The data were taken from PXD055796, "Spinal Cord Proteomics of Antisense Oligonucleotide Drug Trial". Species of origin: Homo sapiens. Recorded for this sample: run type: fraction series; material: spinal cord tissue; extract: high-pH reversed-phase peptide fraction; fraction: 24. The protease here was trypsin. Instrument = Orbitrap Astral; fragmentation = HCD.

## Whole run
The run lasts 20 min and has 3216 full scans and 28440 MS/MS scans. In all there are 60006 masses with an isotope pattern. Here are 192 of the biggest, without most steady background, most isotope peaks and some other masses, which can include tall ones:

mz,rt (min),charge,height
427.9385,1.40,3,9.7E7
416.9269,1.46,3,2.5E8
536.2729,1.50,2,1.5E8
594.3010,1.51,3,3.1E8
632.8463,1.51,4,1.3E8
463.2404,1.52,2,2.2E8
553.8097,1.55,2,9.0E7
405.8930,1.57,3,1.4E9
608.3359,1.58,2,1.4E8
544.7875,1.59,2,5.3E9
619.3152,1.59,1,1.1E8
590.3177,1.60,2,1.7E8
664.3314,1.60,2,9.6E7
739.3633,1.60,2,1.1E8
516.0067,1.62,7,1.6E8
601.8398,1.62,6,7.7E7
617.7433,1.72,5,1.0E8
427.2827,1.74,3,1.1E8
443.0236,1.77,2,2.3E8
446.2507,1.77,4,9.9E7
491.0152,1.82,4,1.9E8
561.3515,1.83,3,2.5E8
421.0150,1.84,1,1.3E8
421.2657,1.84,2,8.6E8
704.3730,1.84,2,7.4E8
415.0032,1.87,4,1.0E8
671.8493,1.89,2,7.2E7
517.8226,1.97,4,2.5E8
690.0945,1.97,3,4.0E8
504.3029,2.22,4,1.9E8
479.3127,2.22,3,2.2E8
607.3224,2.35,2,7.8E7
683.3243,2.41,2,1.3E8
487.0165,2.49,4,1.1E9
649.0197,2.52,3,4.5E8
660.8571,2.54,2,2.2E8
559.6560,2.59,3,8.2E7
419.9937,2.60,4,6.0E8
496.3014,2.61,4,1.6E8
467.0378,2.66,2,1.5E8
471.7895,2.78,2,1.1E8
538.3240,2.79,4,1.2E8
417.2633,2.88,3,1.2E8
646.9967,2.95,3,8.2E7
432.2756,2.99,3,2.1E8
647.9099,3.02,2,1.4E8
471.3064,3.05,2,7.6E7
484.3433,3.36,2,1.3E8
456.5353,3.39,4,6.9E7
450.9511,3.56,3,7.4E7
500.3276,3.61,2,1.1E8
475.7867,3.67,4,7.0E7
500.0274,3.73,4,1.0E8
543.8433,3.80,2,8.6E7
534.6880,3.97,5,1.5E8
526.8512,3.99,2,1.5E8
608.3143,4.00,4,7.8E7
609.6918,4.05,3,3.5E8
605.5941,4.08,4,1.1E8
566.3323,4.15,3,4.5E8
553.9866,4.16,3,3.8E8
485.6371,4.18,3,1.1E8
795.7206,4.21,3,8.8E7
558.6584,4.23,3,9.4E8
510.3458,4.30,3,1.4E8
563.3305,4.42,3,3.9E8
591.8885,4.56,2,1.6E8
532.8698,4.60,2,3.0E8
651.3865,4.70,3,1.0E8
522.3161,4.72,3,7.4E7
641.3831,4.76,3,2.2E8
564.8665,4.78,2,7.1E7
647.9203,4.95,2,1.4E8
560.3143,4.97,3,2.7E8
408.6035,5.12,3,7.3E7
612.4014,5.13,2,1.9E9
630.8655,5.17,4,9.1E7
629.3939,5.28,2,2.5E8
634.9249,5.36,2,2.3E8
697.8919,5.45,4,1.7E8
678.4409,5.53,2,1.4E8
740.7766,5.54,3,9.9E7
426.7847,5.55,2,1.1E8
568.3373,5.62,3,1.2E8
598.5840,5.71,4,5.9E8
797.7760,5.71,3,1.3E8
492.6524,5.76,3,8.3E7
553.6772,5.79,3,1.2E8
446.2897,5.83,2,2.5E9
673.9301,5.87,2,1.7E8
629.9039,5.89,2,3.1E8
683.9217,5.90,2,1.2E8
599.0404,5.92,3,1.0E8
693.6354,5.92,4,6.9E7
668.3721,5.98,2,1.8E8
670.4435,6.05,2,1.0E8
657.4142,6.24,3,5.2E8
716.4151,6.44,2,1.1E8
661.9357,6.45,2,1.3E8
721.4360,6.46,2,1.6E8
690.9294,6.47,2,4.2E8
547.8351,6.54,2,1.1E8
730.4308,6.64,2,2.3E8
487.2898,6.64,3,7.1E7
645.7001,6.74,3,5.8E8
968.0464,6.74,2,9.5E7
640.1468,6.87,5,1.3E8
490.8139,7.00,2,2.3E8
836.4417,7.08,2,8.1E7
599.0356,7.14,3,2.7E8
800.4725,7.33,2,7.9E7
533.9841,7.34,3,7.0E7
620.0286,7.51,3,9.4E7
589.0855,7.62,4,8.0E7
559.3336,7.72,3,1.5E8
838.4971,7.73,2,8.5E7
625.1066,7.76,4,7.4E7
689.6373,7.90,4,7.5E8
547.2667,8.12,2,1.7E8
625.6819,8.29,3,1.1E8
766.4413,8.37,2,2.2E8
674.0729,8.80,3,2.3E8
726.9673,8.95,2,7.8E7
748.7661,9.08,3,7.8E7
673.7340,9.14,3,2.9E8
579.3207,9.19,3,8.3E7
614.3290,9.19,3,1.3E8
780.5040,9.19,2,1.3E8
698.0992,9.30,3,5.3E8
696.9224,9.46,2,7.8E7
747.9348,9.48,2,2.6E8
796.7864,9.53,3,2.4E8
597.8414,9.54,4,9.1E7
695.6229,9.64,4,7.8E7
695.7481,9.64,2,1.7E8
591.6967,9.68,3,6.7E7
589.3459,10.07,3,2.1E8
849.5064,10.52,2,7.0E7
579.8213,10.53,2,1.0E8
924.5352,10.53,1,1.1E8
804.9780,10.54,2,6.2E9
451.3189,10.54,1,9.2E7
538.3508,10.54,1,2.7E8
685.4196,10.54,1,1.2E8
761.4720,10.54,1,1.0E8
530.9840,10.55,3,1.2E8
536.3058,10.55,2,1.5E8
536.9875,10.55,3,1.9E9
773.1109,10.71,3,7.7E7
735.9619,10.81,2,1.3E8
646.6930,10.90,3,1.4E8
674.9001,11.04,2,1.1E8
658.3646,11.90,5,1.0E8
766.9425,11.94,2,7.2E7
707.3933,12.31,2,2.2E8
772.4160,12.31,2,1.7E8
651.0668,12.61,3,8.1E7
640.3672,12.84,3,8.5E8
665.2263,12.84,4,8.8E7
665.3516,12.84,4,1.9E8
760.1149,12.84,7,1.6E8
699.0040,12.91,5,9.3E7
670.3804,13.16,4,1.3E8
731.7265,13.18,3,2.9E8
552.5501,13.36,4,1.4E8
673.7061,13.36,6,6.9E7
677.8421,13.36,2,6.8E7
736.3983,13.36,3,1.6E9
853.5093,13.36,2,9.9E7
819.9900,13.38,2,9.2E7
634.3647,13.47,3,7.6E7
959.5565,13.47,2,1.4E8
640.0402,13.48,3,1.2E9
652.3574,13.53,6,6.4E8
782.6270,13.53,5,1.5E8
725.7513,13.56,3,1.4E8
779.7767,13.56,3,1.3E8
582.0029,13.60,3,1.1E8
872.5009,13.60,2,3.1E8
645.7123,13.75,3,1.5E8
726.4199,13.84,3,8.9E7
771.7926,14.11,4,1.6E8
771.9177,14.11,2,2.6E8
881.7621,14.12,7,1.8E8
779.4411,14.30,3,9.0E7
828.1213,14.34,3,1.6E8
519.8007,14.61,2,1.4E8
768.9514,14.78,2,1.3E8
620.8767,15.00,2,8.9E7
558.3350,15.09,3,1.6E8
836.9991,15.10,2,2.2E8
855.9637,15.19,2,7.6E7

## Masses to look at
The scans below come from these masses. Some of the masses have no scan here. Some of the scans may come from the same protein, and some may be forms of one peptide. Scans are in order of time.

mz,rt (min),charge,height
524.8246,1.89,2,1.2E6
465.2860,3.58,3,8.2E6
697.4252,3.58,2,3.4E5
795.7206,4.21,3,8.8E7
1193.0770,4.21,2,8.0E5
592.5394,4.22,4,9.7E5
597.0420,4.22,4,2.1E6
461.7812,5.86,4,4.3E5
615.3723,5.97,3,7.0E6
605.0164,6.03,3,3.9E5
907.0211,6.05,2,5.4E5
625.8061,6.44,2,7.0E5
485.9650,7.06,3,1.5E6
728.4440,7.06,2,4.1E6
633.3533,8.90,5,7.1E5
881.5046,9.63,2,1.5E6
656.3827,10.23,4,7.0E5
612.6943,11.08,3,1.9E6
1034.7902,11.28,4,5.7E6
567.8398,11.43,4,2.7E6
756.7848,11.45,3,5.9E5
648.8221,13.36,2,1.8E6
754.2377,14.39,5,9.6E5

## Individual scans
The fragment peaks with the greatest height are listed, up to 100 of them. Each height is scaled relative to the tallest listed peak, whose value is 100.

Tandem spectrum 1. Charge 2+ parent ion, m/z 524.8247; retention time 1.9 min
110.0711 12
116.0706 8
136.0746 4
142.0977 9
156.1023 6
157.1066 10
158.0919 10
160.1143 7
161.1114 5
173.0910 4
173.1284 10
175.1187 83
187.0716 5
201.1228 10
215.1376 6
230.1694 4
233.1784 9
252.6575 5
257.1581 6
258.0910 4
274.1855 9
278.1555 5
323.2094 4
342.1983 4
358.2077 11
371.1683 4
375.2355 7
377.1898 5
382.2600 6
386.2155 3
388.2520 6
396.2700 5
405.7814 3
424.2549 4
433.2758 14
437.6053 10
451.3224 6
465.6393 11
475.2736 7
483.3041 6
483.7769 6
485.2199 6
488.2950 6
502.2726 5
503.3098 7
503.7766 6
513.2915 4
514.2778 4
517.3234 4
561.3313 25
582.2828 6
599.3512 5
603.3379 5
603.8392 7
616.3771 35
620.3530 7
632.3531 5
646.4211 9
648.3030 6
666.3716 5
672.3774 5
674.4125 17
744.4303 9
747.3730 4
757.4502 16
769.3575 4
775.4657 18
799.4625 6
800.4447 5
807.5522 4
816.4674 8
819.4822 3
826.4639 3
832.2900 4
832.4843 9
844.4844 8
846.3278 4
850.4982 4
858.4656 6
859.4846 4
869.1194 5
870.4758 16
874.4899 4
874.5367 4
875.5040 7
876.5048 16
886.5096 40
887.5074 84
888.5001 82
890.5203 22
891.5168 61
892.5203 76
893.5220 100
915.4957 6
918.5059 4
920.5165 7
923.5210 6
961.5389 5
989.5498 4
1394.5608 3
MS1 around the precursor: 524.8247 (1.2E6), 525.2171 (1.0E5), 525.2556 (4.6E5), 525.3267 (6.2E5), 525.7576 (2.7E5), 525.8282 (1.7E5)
Peak assignments:
157.1066 y_1-H2O
158.0919 y_1-NH3
175.1187 y_1
257.1581 y_2-NH3
274.1855 y_2
358.2077 y_3-NH3
375.2355 y_3
433.2758 b_1
561.3313 b_3
599.3512 y_6-NH3
616.3771 y_6
646.4211 a_4
674.4125 b_4
757.4502 b_5-H2O
775.4657 b_5
874.5367 b_6
Putative peptide: (+304.21)-QAGITVR
Chance of being right: 90%

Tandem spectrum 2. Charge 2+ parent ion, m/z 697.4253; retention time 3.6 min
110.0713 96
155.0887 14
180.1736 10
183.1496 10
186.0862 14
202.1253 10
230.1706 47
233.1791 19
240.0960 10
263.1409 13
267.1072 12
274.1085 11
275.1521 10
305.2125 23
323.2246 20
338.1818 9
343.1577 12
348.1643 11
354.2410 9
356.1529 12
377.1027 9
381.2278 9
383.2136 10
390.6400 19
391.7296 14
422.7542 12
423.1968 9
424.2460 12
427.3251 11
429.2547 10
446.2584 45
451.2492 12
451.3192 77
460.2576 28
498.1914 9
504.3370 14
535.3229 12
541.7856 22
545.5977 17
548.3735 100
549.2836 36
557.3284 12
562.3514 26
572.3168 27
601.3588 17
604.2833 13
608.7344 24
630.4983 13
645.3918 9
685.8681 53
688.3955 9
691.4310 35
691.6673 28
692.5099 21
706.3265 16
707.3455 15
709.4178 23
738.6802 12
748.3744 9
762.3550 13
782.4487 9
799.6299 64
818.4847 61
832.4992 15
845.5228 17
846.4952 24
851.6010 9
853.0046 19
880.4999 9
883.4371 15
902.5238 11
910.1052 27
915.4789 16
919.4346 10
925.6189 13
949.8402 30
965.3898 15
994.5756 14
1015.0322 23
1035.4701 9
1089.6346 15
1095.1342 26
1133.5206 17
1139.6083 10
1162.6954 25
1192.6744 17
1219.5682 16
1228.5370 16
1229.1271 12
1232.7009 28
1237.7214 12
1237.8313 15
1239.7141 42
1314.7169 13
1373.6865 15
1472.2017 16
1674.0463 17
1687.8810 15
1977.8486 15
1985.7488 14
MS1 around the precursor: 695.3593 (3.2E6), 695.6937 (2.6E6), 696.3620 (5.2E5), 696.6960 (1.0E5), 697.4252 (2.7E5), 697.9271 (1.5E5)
Peak assignments:
110.0713 immonium H
305.2125 tag ion
451.3192 y_1
548.3735 y_2
562.3514 b_3
709.4178 b_4
832.4992 y_4
Putative peptide: (+304.21)-GLSFHPK(+304.21)
Chance of being right: 85%
Other contenders: none of these 15%

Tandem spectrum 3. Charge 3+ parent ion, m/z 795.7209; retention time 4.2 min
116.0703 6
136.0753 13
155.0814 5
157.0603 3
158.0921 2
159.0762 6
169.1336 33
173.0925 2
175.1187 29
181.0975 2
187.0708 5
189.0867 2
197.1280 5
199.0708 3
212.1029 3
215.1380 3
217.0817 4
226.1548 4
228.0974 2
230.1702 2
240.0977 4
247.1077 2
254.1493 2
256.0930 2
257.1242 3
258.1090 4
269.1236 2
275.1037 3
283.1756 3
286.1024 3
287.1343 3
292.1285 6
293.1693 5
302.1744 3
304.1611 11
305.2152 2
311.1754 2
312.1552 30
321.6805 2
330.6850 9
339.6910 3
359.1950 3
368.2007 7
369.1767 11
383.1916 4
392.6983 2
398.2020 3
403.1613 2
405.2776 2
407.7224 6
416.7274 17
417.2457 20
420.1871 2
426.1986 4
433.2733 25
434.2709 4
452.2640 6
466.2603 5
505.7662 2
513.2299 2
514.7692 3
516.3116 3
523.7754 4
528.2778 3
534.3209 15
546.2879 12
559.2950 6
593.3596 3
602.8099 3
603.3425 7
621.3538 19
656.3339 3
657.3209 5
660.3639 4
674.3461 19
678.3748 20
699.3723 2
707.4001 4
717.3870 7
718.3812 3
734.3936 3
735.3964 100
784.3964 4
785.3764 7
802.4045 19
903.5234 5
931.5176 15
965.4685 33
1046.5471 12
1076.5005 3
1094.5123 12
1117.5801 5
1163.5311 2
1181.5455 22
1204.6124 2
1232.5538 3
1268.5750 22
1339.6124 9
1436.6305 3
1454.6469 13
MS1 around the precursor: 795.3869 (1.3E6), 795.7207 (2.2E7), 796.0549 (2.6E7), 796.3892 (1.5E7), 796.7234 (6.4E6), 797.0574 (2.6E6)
Peak assignments:
136.0753 immonium Y
155.0814 internal GP
158.0921 y_1-NH3
159.0762 internal AS
169.1336 internal PV-CO
175.1187 y_1
187.0708 internal DA
189.0867 internal TS
197.1280 internal PV
199.0708 internal SE-H2O
212.1029 internal GGP
217.0817 internal SE
240.0977 internal QE-H2O
254.1493 internal GPV
257.1242 internal QQ
258.1090 internal QE
287.1343 y_2-NH3
292.1285 internal YQ
304.1611 y_2
305.2152 tag ion
312.1552 internal PVD
369.1767 internal GPVD
383.1916 internal PVDA
392.6983 y_6-H2O++
405.2776 a_1
417.2457 y_3
420.1871 internal YQQ
433.2733 b_1
516.3116 b_2-H2O
528.2778 y_4-H2O
534.3209 b_2
546.2879 y_4
593.3596 a_3
603.3425 b_3-H2O
621.3538 b_3
656.3339 y_5-H2O
657.3209 y_5-NH3
660.3639 b_4-H2O
674.3461 y_5
678.3748 b_4
707.4001 a_5
717.3870 b_5-H2O
735.3964 b_5
784.3964 y_6-H2O
785.3764 y_6-NH3
802.4045 y_6
903.5234 a_7
931.5176 b_7
965.4685 y_7
1046.5471 b_8
1076.5005 y_8-H2O
1094.5123 y_8
1117.5801 b_9
1163.5311 y_9-H2O
1181.5455 y_9
1204.6124 b_10
1268.5750 y_10
1339.6124 y_11
1436.6305 y_12-H2O
1454.6469 y_12
Putative peptide: (+304.21)-QTSGGPVDASSEYQQELER
Chance of being right: 99%

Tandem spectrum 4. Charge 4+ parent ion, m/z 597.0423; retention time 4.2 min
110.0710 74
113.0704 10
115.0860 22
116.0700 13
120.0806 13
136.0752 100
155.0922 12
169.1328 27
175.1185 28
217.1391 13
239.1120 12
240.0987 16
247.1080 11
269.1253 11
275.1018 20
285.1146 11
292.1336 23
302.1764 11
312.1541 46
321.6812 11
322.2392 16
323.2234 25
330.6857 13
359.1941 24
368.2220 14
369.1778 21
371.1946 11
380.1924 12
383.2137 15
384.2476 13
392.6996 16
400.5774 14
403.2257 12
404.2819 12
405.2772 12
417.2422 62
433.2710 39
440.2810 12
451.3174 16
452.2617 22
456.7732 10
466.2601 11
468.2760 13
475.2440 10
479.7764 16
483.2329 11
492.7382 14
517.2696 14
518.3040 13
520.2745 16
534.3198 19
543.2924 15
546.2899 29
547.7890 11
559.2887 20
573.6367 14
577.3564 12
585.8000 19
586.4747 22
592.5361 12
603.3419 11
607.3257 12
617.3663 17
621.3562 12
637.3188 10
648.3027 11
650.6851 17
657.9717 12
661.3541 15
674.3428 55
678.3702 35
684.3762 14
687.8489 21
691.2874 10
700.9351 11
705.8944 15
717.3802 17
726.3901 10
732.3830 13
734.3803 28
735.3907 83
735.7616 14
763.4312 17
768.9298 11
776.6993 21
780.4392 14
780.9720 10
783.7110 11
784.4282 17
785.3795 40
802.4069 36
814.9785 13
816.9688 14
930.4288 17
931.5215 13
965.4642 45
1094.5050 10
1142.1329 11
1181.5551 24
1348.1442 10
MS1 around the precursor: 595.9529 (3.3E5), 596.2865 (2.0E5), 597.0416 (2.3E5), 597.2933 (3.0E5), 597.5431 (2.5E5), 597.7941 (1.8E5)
The same neutral mass as scan 3, at another charge and at about the same time. The peaks in common include scan 3's y_1, y_3, y_4, y_5, y_6, y_7, y_8 and y_9.
Peak assignments:
136.0752 immonium Y
175.1185 y_1
312.1541 internal PVD
369.1778 internal GPVD
392.6996 y_6-H2O++
405.2772 a_1
417.2422 y_3
433.2710 b_1
483.2329 y_7++
534.3198 b_2
546.2899 y_4
592.5361 prec-H2O++++
603.3419 b_3-H2O
621.3562 b_3
661.3541 b_4-NH3
674.3428 y_5
678.3702 b_4
717.3802 b_5-H2O
735.3907 b_5
785.3795 y_6-NH3
802.4069 y_6
931.5215 b_7
965.4642 y_7
1094.5050 y_8
1181.5551 y_9
Putative peptide: (+304.21)-QTSGGPVDASSEYQQELER
Chance of being right: 99%

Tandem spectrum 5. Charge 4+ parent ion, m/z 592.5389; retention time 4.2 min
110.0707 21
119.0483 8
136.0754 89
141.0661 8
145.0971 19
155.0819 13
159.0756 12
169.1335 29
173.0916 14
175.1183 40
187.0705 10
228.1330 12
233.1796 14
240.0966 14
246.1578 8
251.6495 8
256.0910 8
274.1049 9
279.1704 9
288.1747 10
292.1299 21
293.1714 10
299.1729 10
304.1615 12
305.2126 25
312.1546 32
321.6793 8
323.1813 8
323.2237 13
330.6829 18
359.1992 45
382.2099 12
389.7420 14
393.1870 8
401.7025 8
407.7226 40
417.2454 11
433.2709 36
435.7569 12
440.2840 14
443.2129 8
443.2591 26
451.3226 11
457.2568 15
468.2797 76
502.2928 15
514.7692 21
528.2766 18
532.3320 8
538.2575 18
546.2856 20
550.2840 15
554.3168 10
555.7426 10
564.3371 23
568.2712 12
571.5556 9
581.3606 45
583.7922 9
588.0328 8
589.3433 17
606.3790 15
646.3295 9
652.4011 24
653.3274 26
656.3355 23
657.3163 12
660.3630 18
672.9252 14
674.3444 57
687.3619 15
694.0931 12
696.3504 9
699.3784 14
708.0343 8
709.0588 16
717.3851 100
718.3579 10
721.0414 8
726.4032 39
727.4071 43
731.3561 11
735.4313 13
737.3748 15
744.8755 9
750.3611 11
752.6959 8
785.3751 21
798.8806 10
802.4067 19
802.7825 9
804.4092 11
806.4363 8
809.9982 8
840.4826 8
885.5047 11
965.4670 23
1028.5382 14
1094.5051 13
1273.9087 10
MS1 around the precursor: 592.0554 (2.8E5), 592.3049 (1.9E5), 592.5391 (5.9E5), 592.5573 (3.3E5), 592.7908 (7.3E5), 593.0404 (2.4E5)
Compared with scan 4, this peptide measures about 18.01 Da lighter. Shared peaks include scan 4's b_1, y_1, y_3, y_4, y_5, y_6, y_7 and y_8. Moved by the same mass: that scan's b_4 to 660.3630, b_5 to 717.3851.
Peak assignments:
136.0754 immonium Y
175.1183 y_1
256.0910 internal DAS-H2O
274.1049 internal DAS
304.1615 y_2
305.2126 tag ion
312.1546 internal PVD
393.1870 y_6-NH3++
401.7025 y_6++
417.2454 y_3
433.2709 b_1
528.2766 y_4-H2O
546.2856 y_4
588.0328 prec-H2O++++
656.3355 y_5-H2O
657.3163 y_5-NH3
660.3630 b_4
674.3444 y_5
699.3784 b_5-H2O
717.3851 b_5
785.3751 y_6-NH3
802.4067 y_6
965.4670 y_7
1028.5382 b_8
1094.5051 y_8
Putative peptide: (+304.21)-QT(-18.01)SGGPVDASSEYQQELER
Chance of being right: 50%
Other contenders: (+304.21)-QTS(-18.01)GGPVDASSEYQQELER 35%

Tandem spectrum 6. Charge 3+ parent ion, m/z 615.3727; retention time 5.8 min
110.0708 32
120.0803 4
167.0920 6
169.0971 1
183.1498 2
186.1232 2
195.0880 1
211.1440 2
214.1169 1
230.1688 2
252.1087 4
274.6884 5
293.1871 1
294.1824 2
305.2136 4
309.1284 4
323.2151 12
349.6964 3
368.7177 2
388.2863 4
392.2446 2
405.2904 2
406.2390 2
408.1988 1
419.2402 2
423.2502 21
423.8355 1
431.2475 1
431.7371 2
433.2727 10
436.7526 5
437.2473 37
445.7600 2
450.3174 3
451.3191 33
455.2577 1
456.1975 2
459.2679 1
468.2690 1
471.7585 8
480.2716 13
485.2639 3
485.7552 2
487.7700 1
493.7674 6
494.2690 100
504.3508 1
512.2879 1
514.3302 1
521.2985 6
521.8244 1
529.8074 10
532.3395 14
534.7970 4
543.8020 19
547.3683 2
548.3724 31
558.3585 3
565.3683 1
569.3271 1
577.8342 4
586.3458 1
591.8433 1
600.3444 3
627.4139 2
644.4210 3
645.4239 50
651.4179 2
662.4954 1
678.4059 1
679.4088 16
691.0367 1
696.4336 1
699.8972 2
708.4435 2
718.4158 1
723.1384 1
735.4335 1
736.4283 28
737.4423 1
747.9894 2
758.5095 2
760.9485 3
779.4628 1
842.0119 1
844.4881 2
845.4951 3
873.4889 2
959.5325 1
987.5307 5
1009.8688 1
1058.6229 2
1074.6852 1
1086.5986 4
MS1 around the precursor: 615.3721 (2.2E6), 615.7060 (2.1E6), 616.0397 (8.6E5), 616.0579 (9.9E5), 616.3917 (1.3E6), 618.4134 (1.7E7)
Peak assignments:
110.0708 immonium H
120.0803 immonium F
167.0920 internal GH-CO
183.1498 internal IP-CO
186.1232 internal NV-CO
195.0880 internal GH
211.1440 internal IP
214.1169 internal NV
252.1087 internal HN
274.6884 y_2++
305.2136 tag ion
309.1284 internal GHN
323.2151 y_3++
408.1988 internal GHNV
433.2727 b_1
437.2473 b_5++
451.3191 y_1
456.1975 internal FGHN
485.2639 b_6-H2O++
485.7552 b_6-NH3++
494.2690 b_6++
514.3302 b_2-H2O
532.3395 b_2
534.7970 b_7-H2O++
543.8020 b_7++
548.3724 y_2
600.3444 b_8++
627.4139 y_3-H2O
645.4239 y_3
651.4179 a_3
679.4088 b_3
718.4158 b_4-H2O
736.4283 b_4
758.5095 y_4
845.4951 a_5
873.4889 b_5
959.5325 a_6
987.5307 b_6
1086.5986 b_7
Putative peptide: (+304.21)-QVFGHNVIPPK(+304.21)
Chance of being right: 99%

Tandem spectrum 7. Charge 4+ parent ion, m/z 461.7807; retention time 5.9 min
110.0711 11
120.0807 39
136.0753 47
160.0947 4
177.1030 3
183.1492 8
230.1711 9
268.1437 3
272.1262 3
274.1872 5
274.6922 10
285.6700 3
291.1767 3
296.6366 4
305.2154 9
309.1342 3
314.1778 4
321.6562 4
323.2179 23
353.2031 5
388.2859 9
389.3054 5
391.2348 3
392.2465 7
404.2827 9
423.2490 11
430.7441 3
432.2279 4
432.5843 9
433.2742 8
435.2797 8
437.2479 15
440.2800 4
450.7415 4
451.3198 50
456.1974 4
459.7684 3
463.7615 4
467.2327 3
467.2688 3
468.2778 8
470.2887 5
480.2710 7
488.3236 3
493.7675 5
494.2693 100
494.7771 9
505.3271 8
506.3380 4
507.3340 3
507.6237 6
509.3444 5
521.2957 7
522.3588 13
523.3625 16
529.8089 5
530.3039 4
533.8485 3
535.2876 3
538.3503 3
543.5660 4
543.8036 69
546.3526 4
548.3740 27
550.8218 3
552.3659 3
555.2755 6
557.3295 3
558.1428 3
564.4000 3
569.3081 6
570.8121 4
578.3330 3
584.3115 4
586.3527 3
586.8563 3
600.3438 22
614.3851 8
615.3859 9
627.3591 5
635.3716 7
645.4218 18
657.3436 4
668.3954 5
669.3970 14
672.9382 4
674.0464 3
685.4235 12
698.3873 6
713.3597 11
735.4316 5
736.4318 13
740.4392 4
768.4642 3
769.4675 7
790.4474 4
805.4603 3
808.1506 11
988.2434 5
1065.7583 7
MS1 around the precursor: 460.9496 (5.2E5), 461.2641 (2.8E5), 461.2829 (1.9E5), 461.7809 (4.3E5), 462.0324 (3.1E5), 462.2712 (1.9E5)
Same neutral mass as scan 6, in a different charge state and at about the same time. Recurring here: scan 6's b_6++, b_7++, b_8++, y_1, y_2, y_2++, y_3 and y_3++.
Peak assignments:
110.0711 immonium H
120.0807 immonium F
274.6922 y_2++
305.2154 tag ion
323.2179 y_3++
433.2742 b_1
437.2479 b_5++
451.3198 y_1
456.1974 internal FGHN
494.2693 b_6++
535.2876 b_7-NH3++
543.8036 b_7++
548.3740 y_2
600.3438 b_8++
645.4218 y_3
736.4318 b_4
Putative peptide: (+304.21)-QVFGHNVIPPK(+304.21)
Chance of being right: 99%

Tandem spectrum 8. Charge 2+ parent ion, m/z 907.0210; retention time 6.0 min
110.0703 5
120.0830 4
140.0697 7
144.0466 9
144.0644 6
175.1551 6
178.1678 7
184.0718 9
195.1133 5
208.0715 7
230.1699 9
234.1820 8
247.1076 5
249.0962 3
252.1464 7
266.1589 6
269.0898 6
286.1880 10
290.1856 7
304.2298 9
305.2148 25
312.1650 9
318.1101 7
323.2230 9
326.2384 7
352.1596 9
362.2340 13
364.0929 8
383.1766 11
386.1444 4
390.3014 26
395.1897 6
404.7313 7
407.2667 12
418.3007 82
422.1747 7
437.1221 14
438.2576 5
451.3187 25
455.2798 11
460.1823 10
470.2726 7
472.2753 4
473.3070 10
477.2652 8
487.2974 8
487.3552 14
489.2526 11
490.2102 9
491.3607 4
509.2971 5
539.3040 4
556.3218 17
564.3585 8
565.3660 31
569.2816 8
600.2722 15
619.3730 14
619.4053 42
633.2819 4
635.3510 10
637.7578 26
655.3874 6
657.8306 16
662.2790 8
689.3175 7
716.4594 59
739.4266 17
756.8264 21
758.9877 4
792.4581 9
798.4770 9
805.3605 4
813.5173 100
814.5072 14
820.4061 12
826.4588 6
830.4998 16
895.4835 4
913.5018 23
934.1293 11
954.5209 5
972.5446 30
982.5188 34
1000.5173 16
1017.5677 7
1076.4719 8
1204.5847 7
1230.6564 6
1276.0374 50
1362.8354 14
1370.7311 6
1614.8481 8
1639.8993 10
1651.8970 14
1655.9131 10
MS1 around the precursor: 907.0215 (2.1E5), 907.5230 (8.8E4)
Peak assignments:
120.0830 immonium F
305.2148 tag ion
390.3014 a_1
418.3007 b_1
451.3187 y_1
565.3660 b_2
619.4053 y_3
716.4594 y_4
739.4266 b_4
813.5173 y_5
826.4588 b_5
895.4835 b_6-H2O
913.5018 b_6
982.5188 b_7-H2O
1000.5173 b_7
1230.6564 y_10-H2O
Putative peptide: (+304.21)-LFSSSSSPPPAK(+304.21)
Chance of being right: 99%

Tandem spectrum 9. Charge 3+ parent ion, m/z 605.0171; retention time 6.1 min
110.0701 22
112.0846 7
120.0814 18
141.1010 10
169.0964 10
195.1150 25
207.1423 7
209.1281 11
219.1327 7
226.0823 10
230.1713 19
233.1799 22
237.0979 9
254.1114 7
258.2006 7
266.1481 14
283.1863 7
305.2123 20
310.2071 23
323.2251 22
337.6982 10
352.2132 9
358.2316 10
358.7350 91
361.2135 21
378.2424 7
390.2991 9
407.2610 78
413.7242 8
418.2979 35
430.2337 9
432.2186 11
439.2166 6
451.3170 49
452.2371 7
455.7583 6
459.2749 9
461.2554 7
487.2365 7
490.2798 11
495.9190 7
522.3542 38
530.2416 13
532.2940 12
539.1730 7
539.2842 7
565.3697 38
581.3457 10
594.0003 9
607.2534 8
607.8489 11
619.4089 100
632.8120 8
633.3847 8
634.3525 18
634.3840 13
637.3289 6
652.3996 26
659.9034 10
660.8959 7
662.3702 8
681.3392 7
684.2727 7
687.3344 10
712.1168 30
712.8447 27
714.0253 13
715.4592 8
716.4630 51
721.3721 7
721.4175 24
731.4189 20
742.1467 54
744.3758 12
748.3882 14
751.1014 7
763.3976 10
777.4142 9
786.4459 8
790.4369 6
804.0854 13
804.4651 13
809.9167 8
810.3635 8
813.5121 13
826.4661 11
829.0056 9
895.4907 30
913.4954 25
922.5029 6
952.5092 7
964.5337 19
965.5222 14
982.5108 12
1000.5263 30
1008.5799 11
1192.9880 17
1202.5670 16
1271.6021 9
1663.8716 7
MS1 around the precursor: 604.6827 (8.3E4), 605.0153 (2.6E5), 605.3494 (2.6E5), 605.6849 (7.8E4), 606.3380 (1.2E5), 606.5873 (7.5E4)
The same neutral mass as scan 8, at another charge and at about the same time. Shared peaks include that scan's b_2, b_5, b_6, b_7, y_1, y_3, y_4 and y_5.
Peak assignments:
120.0814 immonium F
141.1010 internal PA-CO
169.0964 internal PA
266.1481 internal PPA
305.2123 tag ion
310.2071 y_3++
358.7350 y_4++
390.2991 a_1
407.2610 y_5++
418.2979 b_1
451.3170 y_1
522.3542 y_2
565.3697 b_2
619.4089 y_3
634.3840 b_3-H2O
652.3996 b_3
716.4630 y_4
721.4175 b_4-H2O
813.5121 y_5
826.4661 b_5
895.4907 b_6-H2O
913.4954 b_6
982.5108 b_7-H2O
1000.5263 b_7
Putative peptide: (+304.21)-LFSSSSSPPPAK(+304.21)
Chance of being right: 99%

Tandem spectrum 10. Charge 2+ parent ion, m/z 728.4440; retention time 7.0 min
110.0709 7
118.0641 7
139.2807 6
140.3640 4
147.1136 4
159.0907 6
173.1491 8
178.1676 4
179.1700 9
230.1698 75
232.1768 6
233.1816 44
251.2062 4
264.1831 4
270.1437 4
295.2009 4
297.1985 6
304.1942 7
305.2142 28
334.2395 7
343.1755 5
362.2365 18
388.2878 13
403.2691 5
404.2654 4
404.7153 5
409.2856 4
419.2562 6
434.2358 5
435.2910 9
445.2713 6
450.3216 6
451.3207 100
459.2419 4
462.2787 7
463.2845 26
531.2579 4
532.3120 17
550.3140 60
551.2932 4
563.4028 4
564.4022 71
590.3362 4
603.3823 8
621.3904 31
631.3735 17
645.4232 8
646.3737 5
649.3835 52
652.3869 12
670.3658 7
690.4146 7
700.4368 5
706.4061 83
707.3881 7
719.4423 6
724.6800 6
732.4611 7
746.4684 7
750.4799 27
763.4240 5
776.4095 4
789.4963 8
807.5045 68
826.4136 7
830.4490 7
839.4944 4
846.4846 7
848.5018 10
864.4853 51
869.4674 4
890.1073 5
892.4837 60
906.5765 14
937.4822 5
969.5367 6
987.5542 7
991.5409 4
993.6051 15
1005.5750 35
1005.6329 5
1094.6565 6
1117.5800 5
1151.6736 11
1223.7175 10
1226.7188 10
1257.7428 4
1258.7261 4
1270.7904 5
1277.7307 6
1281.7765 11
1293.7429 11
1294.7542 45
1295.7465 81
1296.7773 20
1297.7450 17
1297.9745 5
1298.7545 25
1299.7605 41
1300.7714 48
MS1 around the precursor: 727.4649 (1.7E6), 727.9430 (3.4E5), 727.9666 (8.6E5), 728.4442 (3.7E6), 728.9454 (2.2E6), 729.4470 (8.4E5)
Peak assignments:
159.0907 immonium W
305.2142 tag ion
334.2395 a_1
343.1755 internal VGW
362.2365 b_1
435.2910 a_2
445.2713 b_2-H2O
451.3207 y_1
463.2845 b_2
550.3140 b_3
564.4022 y_2
621.3904 a_4
631.3735 b_4-H2O
649.3835 b_4
706.4061 b_5
719.4423 prec-H2O++
750.4799 y_3
789.4963 y_4-H2O
807.5045 y_4
864.4853 a_6
892.4837 b_6
906.5765 y_5
987.5542 b_7-H2O
993.6051 y_6
1005.5750 b_7
1094.6565 y_7
Putative peptide: (+304.21)-GTSVGWLK(+304.21)
Chance of being right: 99%

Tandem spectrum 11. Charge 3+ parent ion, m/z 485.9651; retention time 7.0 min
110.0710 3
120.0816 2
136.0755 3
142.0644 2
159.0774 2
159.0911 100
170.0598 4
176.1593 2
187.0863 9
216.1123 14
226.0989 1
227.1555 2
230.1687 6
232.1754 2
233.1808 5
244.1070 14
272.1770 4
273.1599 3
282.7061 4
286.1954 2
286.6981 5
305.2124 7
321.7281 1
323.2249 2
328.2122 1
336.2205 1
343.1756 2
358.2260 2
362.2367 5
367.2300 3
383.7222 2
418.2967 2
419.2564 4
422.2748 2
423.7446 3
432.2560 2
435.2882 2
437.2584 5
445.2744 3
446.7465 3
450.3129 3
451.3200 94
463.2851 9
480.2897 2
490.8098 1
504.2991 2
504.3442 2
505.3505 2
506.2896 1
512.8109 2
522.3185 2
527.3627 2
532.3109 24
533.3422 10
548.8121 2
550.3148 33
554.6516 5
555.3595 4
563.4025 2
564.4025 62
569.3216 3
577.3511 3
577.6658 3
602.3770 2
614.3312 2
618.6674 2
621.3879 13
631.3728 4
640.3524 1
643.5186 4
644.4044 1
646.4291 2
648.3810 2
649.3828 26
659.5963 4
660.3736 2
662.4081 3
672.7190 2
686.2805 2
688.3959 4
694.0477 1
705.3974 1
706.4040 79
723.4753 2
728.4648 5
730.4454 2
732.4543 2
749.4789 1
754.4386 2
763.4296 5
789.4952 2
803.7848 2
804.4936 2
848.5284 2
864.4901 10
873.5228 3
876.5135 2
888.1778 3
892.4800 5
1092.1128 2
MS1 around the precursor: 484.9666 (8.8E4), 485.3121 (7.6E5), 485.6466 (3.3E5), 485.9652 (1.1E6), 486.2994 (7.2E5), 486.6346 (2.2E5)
The same neutral mass as scan 10, in a different charge state and at about the same time. Shared peaks include scan 10's b_1, b_2, b_3, b_4, b_5, b_6, y_1 and y_2.
Peak assignments:
159.0911 immonium W
216.1123 internal GW-CO
244.1070 internal GW
282.7061 y_2++
305.2124 tag ion
343.1756 internal VGW
362.2367 b_1
367.2300 y_3-NH3++
435.2882 a_2
445.2744 b_2-H2O
451.3200 y_1
463.2851 b_2
480.2897 prec-NH3+++
522.3185 a_3
532.3109 b_3-H2O
550.3148 b_3
564.4025 y_2
621.3879 a_4
631.3728 b_4-H2O
649.3828 b_4
688.3959 b_5-H2O
706.4040 b_5
789.4952 y_4-H2O
864.4901 a_6
892.4800 b_6
Putative peptide: (+304.21)-GTSVGWLK(+304.21)
Chance of being right: 99%

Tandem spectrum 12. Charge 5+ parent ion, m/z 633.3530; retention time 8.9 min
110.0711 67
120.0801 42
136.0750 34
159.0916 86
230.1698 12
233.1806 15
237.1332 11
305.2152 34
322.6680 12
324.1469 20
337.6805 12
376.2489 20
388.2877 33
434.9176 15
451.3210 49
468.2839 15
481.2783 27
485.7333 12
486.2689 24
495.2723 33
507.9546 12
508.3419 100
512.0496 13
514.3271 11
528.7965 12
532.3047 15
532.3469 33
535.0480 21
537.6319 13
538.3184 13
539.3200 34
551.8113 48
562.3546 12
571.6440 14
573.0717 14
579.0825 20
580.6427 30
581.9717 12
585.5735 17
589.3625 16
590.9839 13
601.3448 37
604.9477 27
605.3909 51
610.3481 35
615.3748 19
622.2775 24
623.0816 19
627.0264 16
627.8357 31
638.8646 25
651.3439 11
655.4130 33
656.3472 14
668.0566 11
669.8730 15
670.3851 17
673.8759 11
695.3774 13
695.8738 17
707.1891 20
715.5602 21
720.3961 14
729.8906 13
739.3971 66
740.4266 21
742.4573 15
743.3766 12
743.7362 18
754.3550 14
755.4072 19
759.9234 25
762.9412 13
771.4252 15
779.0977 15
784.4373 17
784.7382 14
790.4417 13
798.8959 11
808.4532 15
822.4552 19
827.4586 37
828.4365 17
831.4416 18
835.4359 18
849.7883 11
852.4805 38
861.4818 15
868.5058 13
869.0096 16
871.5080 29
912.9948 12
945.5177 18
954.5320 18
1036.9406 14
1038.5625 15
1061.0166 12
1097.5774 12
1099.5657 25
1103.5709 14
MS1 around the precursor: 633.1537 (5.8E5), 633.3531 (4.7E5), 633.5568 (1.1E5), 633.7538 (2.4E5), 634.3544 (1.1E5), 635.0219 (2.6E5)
Peak assignments:
110.0711 immonium H
120.0801 immonium F
136.0750 immonium Y
159.0916 immonium W
305.2152 tag ion
451.3210 y_1
468.2839 b_1
486.2689 b_6-H2O++
495.2723 b_6++
508.3419 y_2
539.3200 b_2
551.8113 b_7++
580.6427 b_12+++
601.3448 b_8++
610.3481 b_3
655.4130 y_3
669.8730 b_9++
739.3971 b_4
779.0977 b_14+++
808.4532 y_15+++
827.4586 y_5
852.4805 b_5
Putative peptide: (+304.21)-YAAELHLVHWNTK(+304.21)YGDFGK(+304.21) picked at isotope +1
Chance of being right: 95%

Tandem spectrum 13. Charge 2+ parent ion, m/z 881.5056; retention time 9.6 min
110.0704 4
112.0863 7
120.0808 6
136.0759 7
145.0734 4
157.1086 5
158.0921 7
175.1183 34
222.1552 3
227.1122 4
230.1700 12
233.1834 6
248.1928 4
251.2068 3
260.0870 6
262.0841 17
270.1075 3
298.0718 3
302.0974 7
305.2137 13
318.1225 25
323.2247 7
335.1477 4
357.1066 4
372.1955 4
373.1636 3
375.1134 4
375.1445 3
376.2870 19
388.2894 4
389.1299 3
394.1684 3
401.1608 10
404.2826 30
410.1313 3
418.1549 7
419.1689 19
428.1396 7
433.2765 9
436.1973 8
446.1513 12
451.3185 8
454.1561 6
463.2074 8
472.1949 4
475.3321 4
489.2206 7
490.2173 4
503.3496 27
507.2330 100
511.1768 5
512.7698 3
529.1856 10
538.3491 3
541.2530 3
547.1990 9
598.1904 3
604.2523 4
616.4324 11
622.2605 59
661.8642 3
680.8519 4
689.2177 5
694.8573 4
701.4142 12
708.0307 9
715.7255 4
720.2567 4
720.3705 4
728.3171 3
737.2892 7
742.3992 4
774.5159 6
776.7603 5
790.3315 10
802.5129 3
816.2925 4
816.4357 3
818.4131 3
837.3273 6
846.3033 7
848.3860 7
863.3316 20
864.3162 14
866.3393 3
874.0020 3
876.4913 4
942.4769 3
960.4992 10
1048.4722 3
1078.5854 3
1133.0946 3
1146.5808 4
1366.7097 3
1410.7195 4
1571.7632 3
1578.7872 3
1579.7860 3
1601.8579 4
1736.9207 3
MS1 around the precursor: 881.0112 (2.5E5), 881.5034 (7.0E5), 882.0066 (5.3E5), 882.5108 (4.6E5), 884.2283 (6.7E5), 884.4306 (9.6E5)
Peak assignments:
136.0759 immonium Y
305.2137 tag ion
376.2870 a_1
404.2826 b_1
451.3185 y_1
503.3496 b_2
538.3491 y_2
616.4324 b_3
701.4142 y_3
774.5159 a_4
802.5129 b_4
816.4357 y_4
942.4769 y_6-H2O
960.4992 y_6
1146.5808 y_7
Putative peptide: (+304.21)-VVLWGSDYSK(+304.21)
Chance of being right: 99%

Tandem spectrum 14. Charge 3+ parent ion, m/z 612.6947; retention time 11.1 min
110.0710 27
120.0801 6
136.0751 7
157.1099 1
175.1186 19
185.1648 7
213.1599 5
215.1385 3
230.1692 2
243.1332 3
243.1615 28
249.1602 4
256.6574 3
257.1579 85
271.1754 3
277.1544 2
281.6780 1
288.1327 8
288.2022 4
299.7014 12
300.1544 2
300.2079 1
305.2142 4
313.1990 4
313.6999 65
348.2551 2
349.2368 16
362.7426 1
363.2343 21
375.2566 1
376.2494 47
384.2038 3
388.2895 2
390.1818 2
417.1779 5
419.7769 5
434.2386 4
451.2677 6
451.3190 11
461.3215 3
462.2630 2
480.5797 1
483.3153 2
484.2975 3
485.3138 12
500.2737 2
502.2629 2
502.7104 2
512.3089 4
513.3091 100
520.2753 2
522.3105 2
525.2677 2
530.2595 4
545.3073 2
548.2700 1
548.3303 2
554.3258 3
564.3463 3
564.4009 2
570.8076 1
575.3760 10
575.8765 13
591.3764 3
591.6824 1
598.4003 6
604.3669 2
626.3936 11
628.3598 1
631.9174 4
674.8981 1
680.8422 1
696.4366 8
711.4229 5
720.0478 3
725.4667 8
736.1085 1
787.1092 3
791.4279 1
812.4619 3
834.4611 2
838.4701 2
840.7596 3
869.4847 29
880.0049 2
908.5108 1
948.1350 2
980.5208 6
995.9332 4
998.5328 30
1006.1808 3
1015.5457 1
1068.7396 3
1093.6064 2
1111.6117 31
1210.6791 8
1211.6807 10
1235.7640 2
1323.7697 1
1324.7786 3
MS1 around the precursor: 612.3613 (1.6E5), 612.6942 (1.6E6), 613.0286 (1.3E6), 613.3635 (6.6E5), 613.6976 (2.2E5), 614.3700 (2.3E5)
Peak assignments:
110.0710 immonium H
120.0801 immonium F
136.0751 immonium Y
157.1099 y_1-H2O
175.1186 y_1
185.1648 internal LV-CO
213.1599 internal LV
215.1385 internal IE-CO
243.1332 internal IE
249.1602 internal IY-CO
257.1579 b_2++
271.1754 y_2-NH3
277.1544 internal IY
288.2022 y_2
300.1544 internal IEG
305.2142 tag ion
313.6999 b_3++
348.2551 a_1
363.2343 b_4++
376.2494 b_1
419.7769 b_5++
434.2386 y_3-NH3
451.2677 y_3
484.2975 b_6++
485.3138 a_2
513.3091 b_2
525.2677 internal TFIY
554.3258 b_8-H2O++
564.3463 y_4
598.4003 a_3
626.3936 b_3
711.4229 y_5
725.4667 b_4
812.4619 y_6
869.4847 y_7
980.5208 y_8-H2O
998.5328 y_8
1093.6064 y_9-H2O
1111.6117 y_9
1210.6791 y_10
1211.6807 y_10 isotope
1323.7697 y_11
Putative peptide: (+304.21)-AHLVIEGTFIYLR
Chance of being right: 99%

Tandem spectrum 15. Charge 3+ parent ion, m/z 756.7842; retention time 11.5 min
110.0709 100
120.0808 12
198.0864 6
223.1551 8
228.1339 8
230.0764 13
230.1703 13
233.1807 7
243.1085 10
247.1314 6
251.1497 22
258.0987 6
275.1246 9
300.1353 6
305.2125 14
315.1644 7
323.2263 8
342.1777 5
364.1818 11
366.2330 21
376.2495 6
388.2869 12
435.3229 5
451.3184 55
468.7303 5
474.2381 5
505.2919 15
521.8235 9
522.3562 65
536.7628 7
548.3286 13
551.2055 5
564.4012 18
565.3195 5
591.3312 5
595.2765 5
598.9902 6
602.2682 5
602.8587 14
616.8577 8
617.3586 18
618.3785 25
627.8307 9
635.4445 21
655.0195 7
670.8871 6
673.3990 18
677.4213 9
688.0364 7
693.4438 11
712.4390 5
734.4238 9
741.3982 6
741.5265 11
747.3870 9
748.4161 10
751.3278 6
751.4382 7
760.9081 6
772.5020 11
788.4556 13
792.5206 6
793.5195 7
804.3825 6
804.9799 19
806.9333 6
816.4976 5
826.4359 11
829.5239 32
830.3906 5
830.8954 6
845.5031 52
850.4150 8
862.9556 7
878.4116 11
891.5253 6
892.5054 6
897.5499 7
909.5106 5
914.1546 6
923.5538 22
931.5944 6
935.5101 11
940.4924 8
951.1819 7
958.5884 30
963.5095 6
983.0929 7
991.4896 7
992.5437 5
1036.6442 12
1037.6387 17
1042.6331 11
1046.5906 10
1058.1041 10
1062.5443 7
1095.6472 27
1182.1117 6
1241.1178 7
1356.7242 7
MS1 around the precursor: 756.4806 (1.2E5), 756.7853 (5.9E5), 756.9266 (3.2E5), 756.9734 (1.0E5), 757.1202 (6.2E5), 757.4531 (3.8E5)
Peak assignments:
110.0709 immonium H
305.2125 tag ion
376.2495 b_1
451.3184 y_1
505.2919 b_2
548.3286 b_7++
564.4012 y_2
616.8577 b_8++
618.3785 b_3
673.3990 b_9++
693.4438 y_3
788.4556 b_11++
792.5206 y_4
845.5031 b_5
909.5106 b_13++
923.5538 y_5
958.5884 b_6
1036.6442 y_6
1095.6472 b_7
Putative peptide: (+304.21)-AELINIHHLMVELK(+304.21)
Chance of being right: 99%

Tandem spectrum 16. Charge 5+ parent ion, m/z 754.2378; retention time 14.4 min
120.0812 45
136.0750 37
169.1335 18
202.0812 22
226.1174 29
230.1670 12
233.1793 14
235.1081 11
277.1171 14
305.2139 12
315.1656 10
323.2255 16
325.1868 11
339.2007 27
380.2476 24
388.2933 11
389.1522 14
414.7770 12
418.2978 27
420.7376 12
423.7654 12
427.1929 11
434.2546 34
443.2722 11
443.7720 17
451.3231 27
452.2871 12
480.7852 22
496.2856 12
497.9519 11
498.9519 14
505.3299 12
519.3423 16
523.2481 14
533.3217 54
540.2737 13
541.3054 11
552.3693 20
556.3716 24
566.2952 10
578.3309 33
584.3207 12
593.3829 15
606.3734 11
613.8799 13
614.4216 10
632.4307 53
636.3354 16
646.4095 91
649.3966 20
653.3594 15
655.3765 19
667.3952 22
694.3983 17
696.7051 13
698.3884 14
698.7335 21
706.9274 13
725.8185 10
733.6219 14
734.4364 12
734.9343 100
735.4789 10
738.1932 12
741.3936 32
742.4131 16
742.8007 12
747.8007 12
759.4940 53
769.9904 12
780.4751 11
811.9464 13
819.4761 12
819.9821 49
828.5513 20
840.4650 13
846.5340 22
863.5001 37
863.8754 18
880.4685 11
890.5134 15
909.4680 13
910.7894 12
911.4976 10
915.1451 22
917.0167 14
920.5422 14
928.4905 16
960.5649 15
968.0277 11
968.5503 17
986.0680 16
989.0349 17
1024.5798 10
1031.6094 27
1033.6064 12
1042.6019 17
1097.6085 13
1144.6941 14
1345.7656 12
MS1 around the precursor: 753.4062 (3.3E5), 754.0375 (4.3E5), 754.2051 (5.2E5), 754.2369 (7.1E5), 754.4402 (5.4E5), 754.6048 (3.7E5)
Peak assignments:
202.0812 internal SGG
305.2139 tag ion
315.1656 internal INS
339.2007 internal PQL
427.1929 internal NSPQ
434.2546 b_1
451.3231 y_1
452.2871 internal PQLL
505.3299 a_2
533.3217 b_2
556.3716 y_4++
613.8799 y_5++
646.4095 b_3
649.3966 y_6++
734.9343 y_8++
759.4940 b_4
819.9821 y_10++
846.5340 b_5
863.5001 y_11++
960.5649 b_7
1031.6094 b_8
1033.6064 y_14-NH3++
1144.6941 b_9
1345.7656 b_11
Putative peptide: (+304.21)-EVILSGGAINSPQLLMLSGIGNADDLK(+304.21)K(+304.21) picked at isotope +1
Chance of being right: 99%

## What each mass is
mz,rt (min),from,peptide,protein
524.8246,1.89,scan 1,(+304.21)-QAGITVR,ATP2B4
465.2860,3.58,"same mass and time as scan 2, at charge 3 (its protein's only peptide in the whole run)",(+304.21)-GLSFHPK(+304.21),COPA (rests on one peptide)
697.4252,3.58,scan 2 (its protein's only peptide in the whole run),(+304.21)-GLSFHPK(+304.21),COPA (rests on one peptide)
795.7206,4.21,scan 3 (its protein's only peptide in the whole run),(+304.21)-QTSGGPVDASSEYQQELER,ATP5PF (rests on one peptide)
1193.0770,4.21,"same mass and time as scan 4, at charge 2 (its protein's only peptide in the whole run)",(+304.21)-QTSGGPVDASSEYQQELER,ATP5PF (rests on one peptide)
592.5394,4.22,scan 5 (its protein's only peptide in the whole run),(+304.21)-QT(-18.01)SGGPVDASSEYQQELER (site uncertain),ATP5PF (rests on one peptide)
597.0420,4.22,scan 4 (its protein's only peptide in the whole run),(+304.21)-QTSGGPVDASSEYQQELER,ATP5PF (rests on one peptide)
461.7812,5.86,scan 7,(+304.21)-QVFGHNVIPPK(+304.21),ATP2B4
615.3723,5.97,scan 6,(+304.21)-QVFGHNVIPPK(+304.21),ATP2B4
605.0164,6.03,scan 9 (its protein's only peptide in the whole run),(+304.21)-LFSSSSSPPPAK(+304.21),MAPK8IP3 (rests on one peptide)
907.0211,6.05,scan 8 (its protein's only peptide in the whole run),(+304.21)-LFSSSSSPPPAK(+304.21),MAPK8IP3 (rests on one peptide)
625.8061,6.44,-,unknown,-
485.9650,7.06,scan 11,(+304.21)-GTSVGWLK(+304.21),CHDH
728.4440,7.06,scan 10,(+304.21)-GTSVGWLK(+304.21),CHDH
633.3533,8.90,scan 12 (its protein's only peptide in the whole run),(+304.21)-YAAELHLVHWNTK(+304.21)YGDFGK(+304.21) picked at isotope +1,CA2 (rests on one peptide)
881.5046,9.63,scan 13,(+304.21)-VVLWGSDYSK(+304.21),EML2
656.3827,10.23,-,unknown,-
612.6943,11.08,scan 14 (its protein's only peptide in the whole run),(+304.21)-AHLVIEGTFIYLR,COL15A1 (rests on one peptide)
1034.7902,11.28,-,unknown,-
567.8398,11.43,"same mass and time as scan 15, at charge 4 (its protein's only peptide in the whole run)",(+304.21)-AELINIHHLMVELK(+304.21),VPS52 (rests on one peptide)
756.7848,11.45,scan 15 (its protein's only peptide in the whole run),(+304.21)-AELINIHHLMVELK(+304.21),VPS52 (rests on one peptide)
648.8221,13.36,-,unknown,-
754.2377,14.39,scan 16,(+304.21)-EVILSGGAINSPQLLMLSGIGNADDLK(+304.21)K(+304.21) picked at isotope +1,CHDH

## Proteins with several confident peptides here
- Scans 1, 6 and 7: 2 peptides of Plasma membrane calcium-transporting ATPase 4 (ATP2B4, P23634). These scans cover residues 78-88 and 687-693 of its 1241 residues.
- Scans 10, 11 and 16: 2 peptides of Choline dehydrogenase, mitochondrial (CHDH, Q8NE62). These scans cover residues 291-318 and 429-436 of its 594 residues.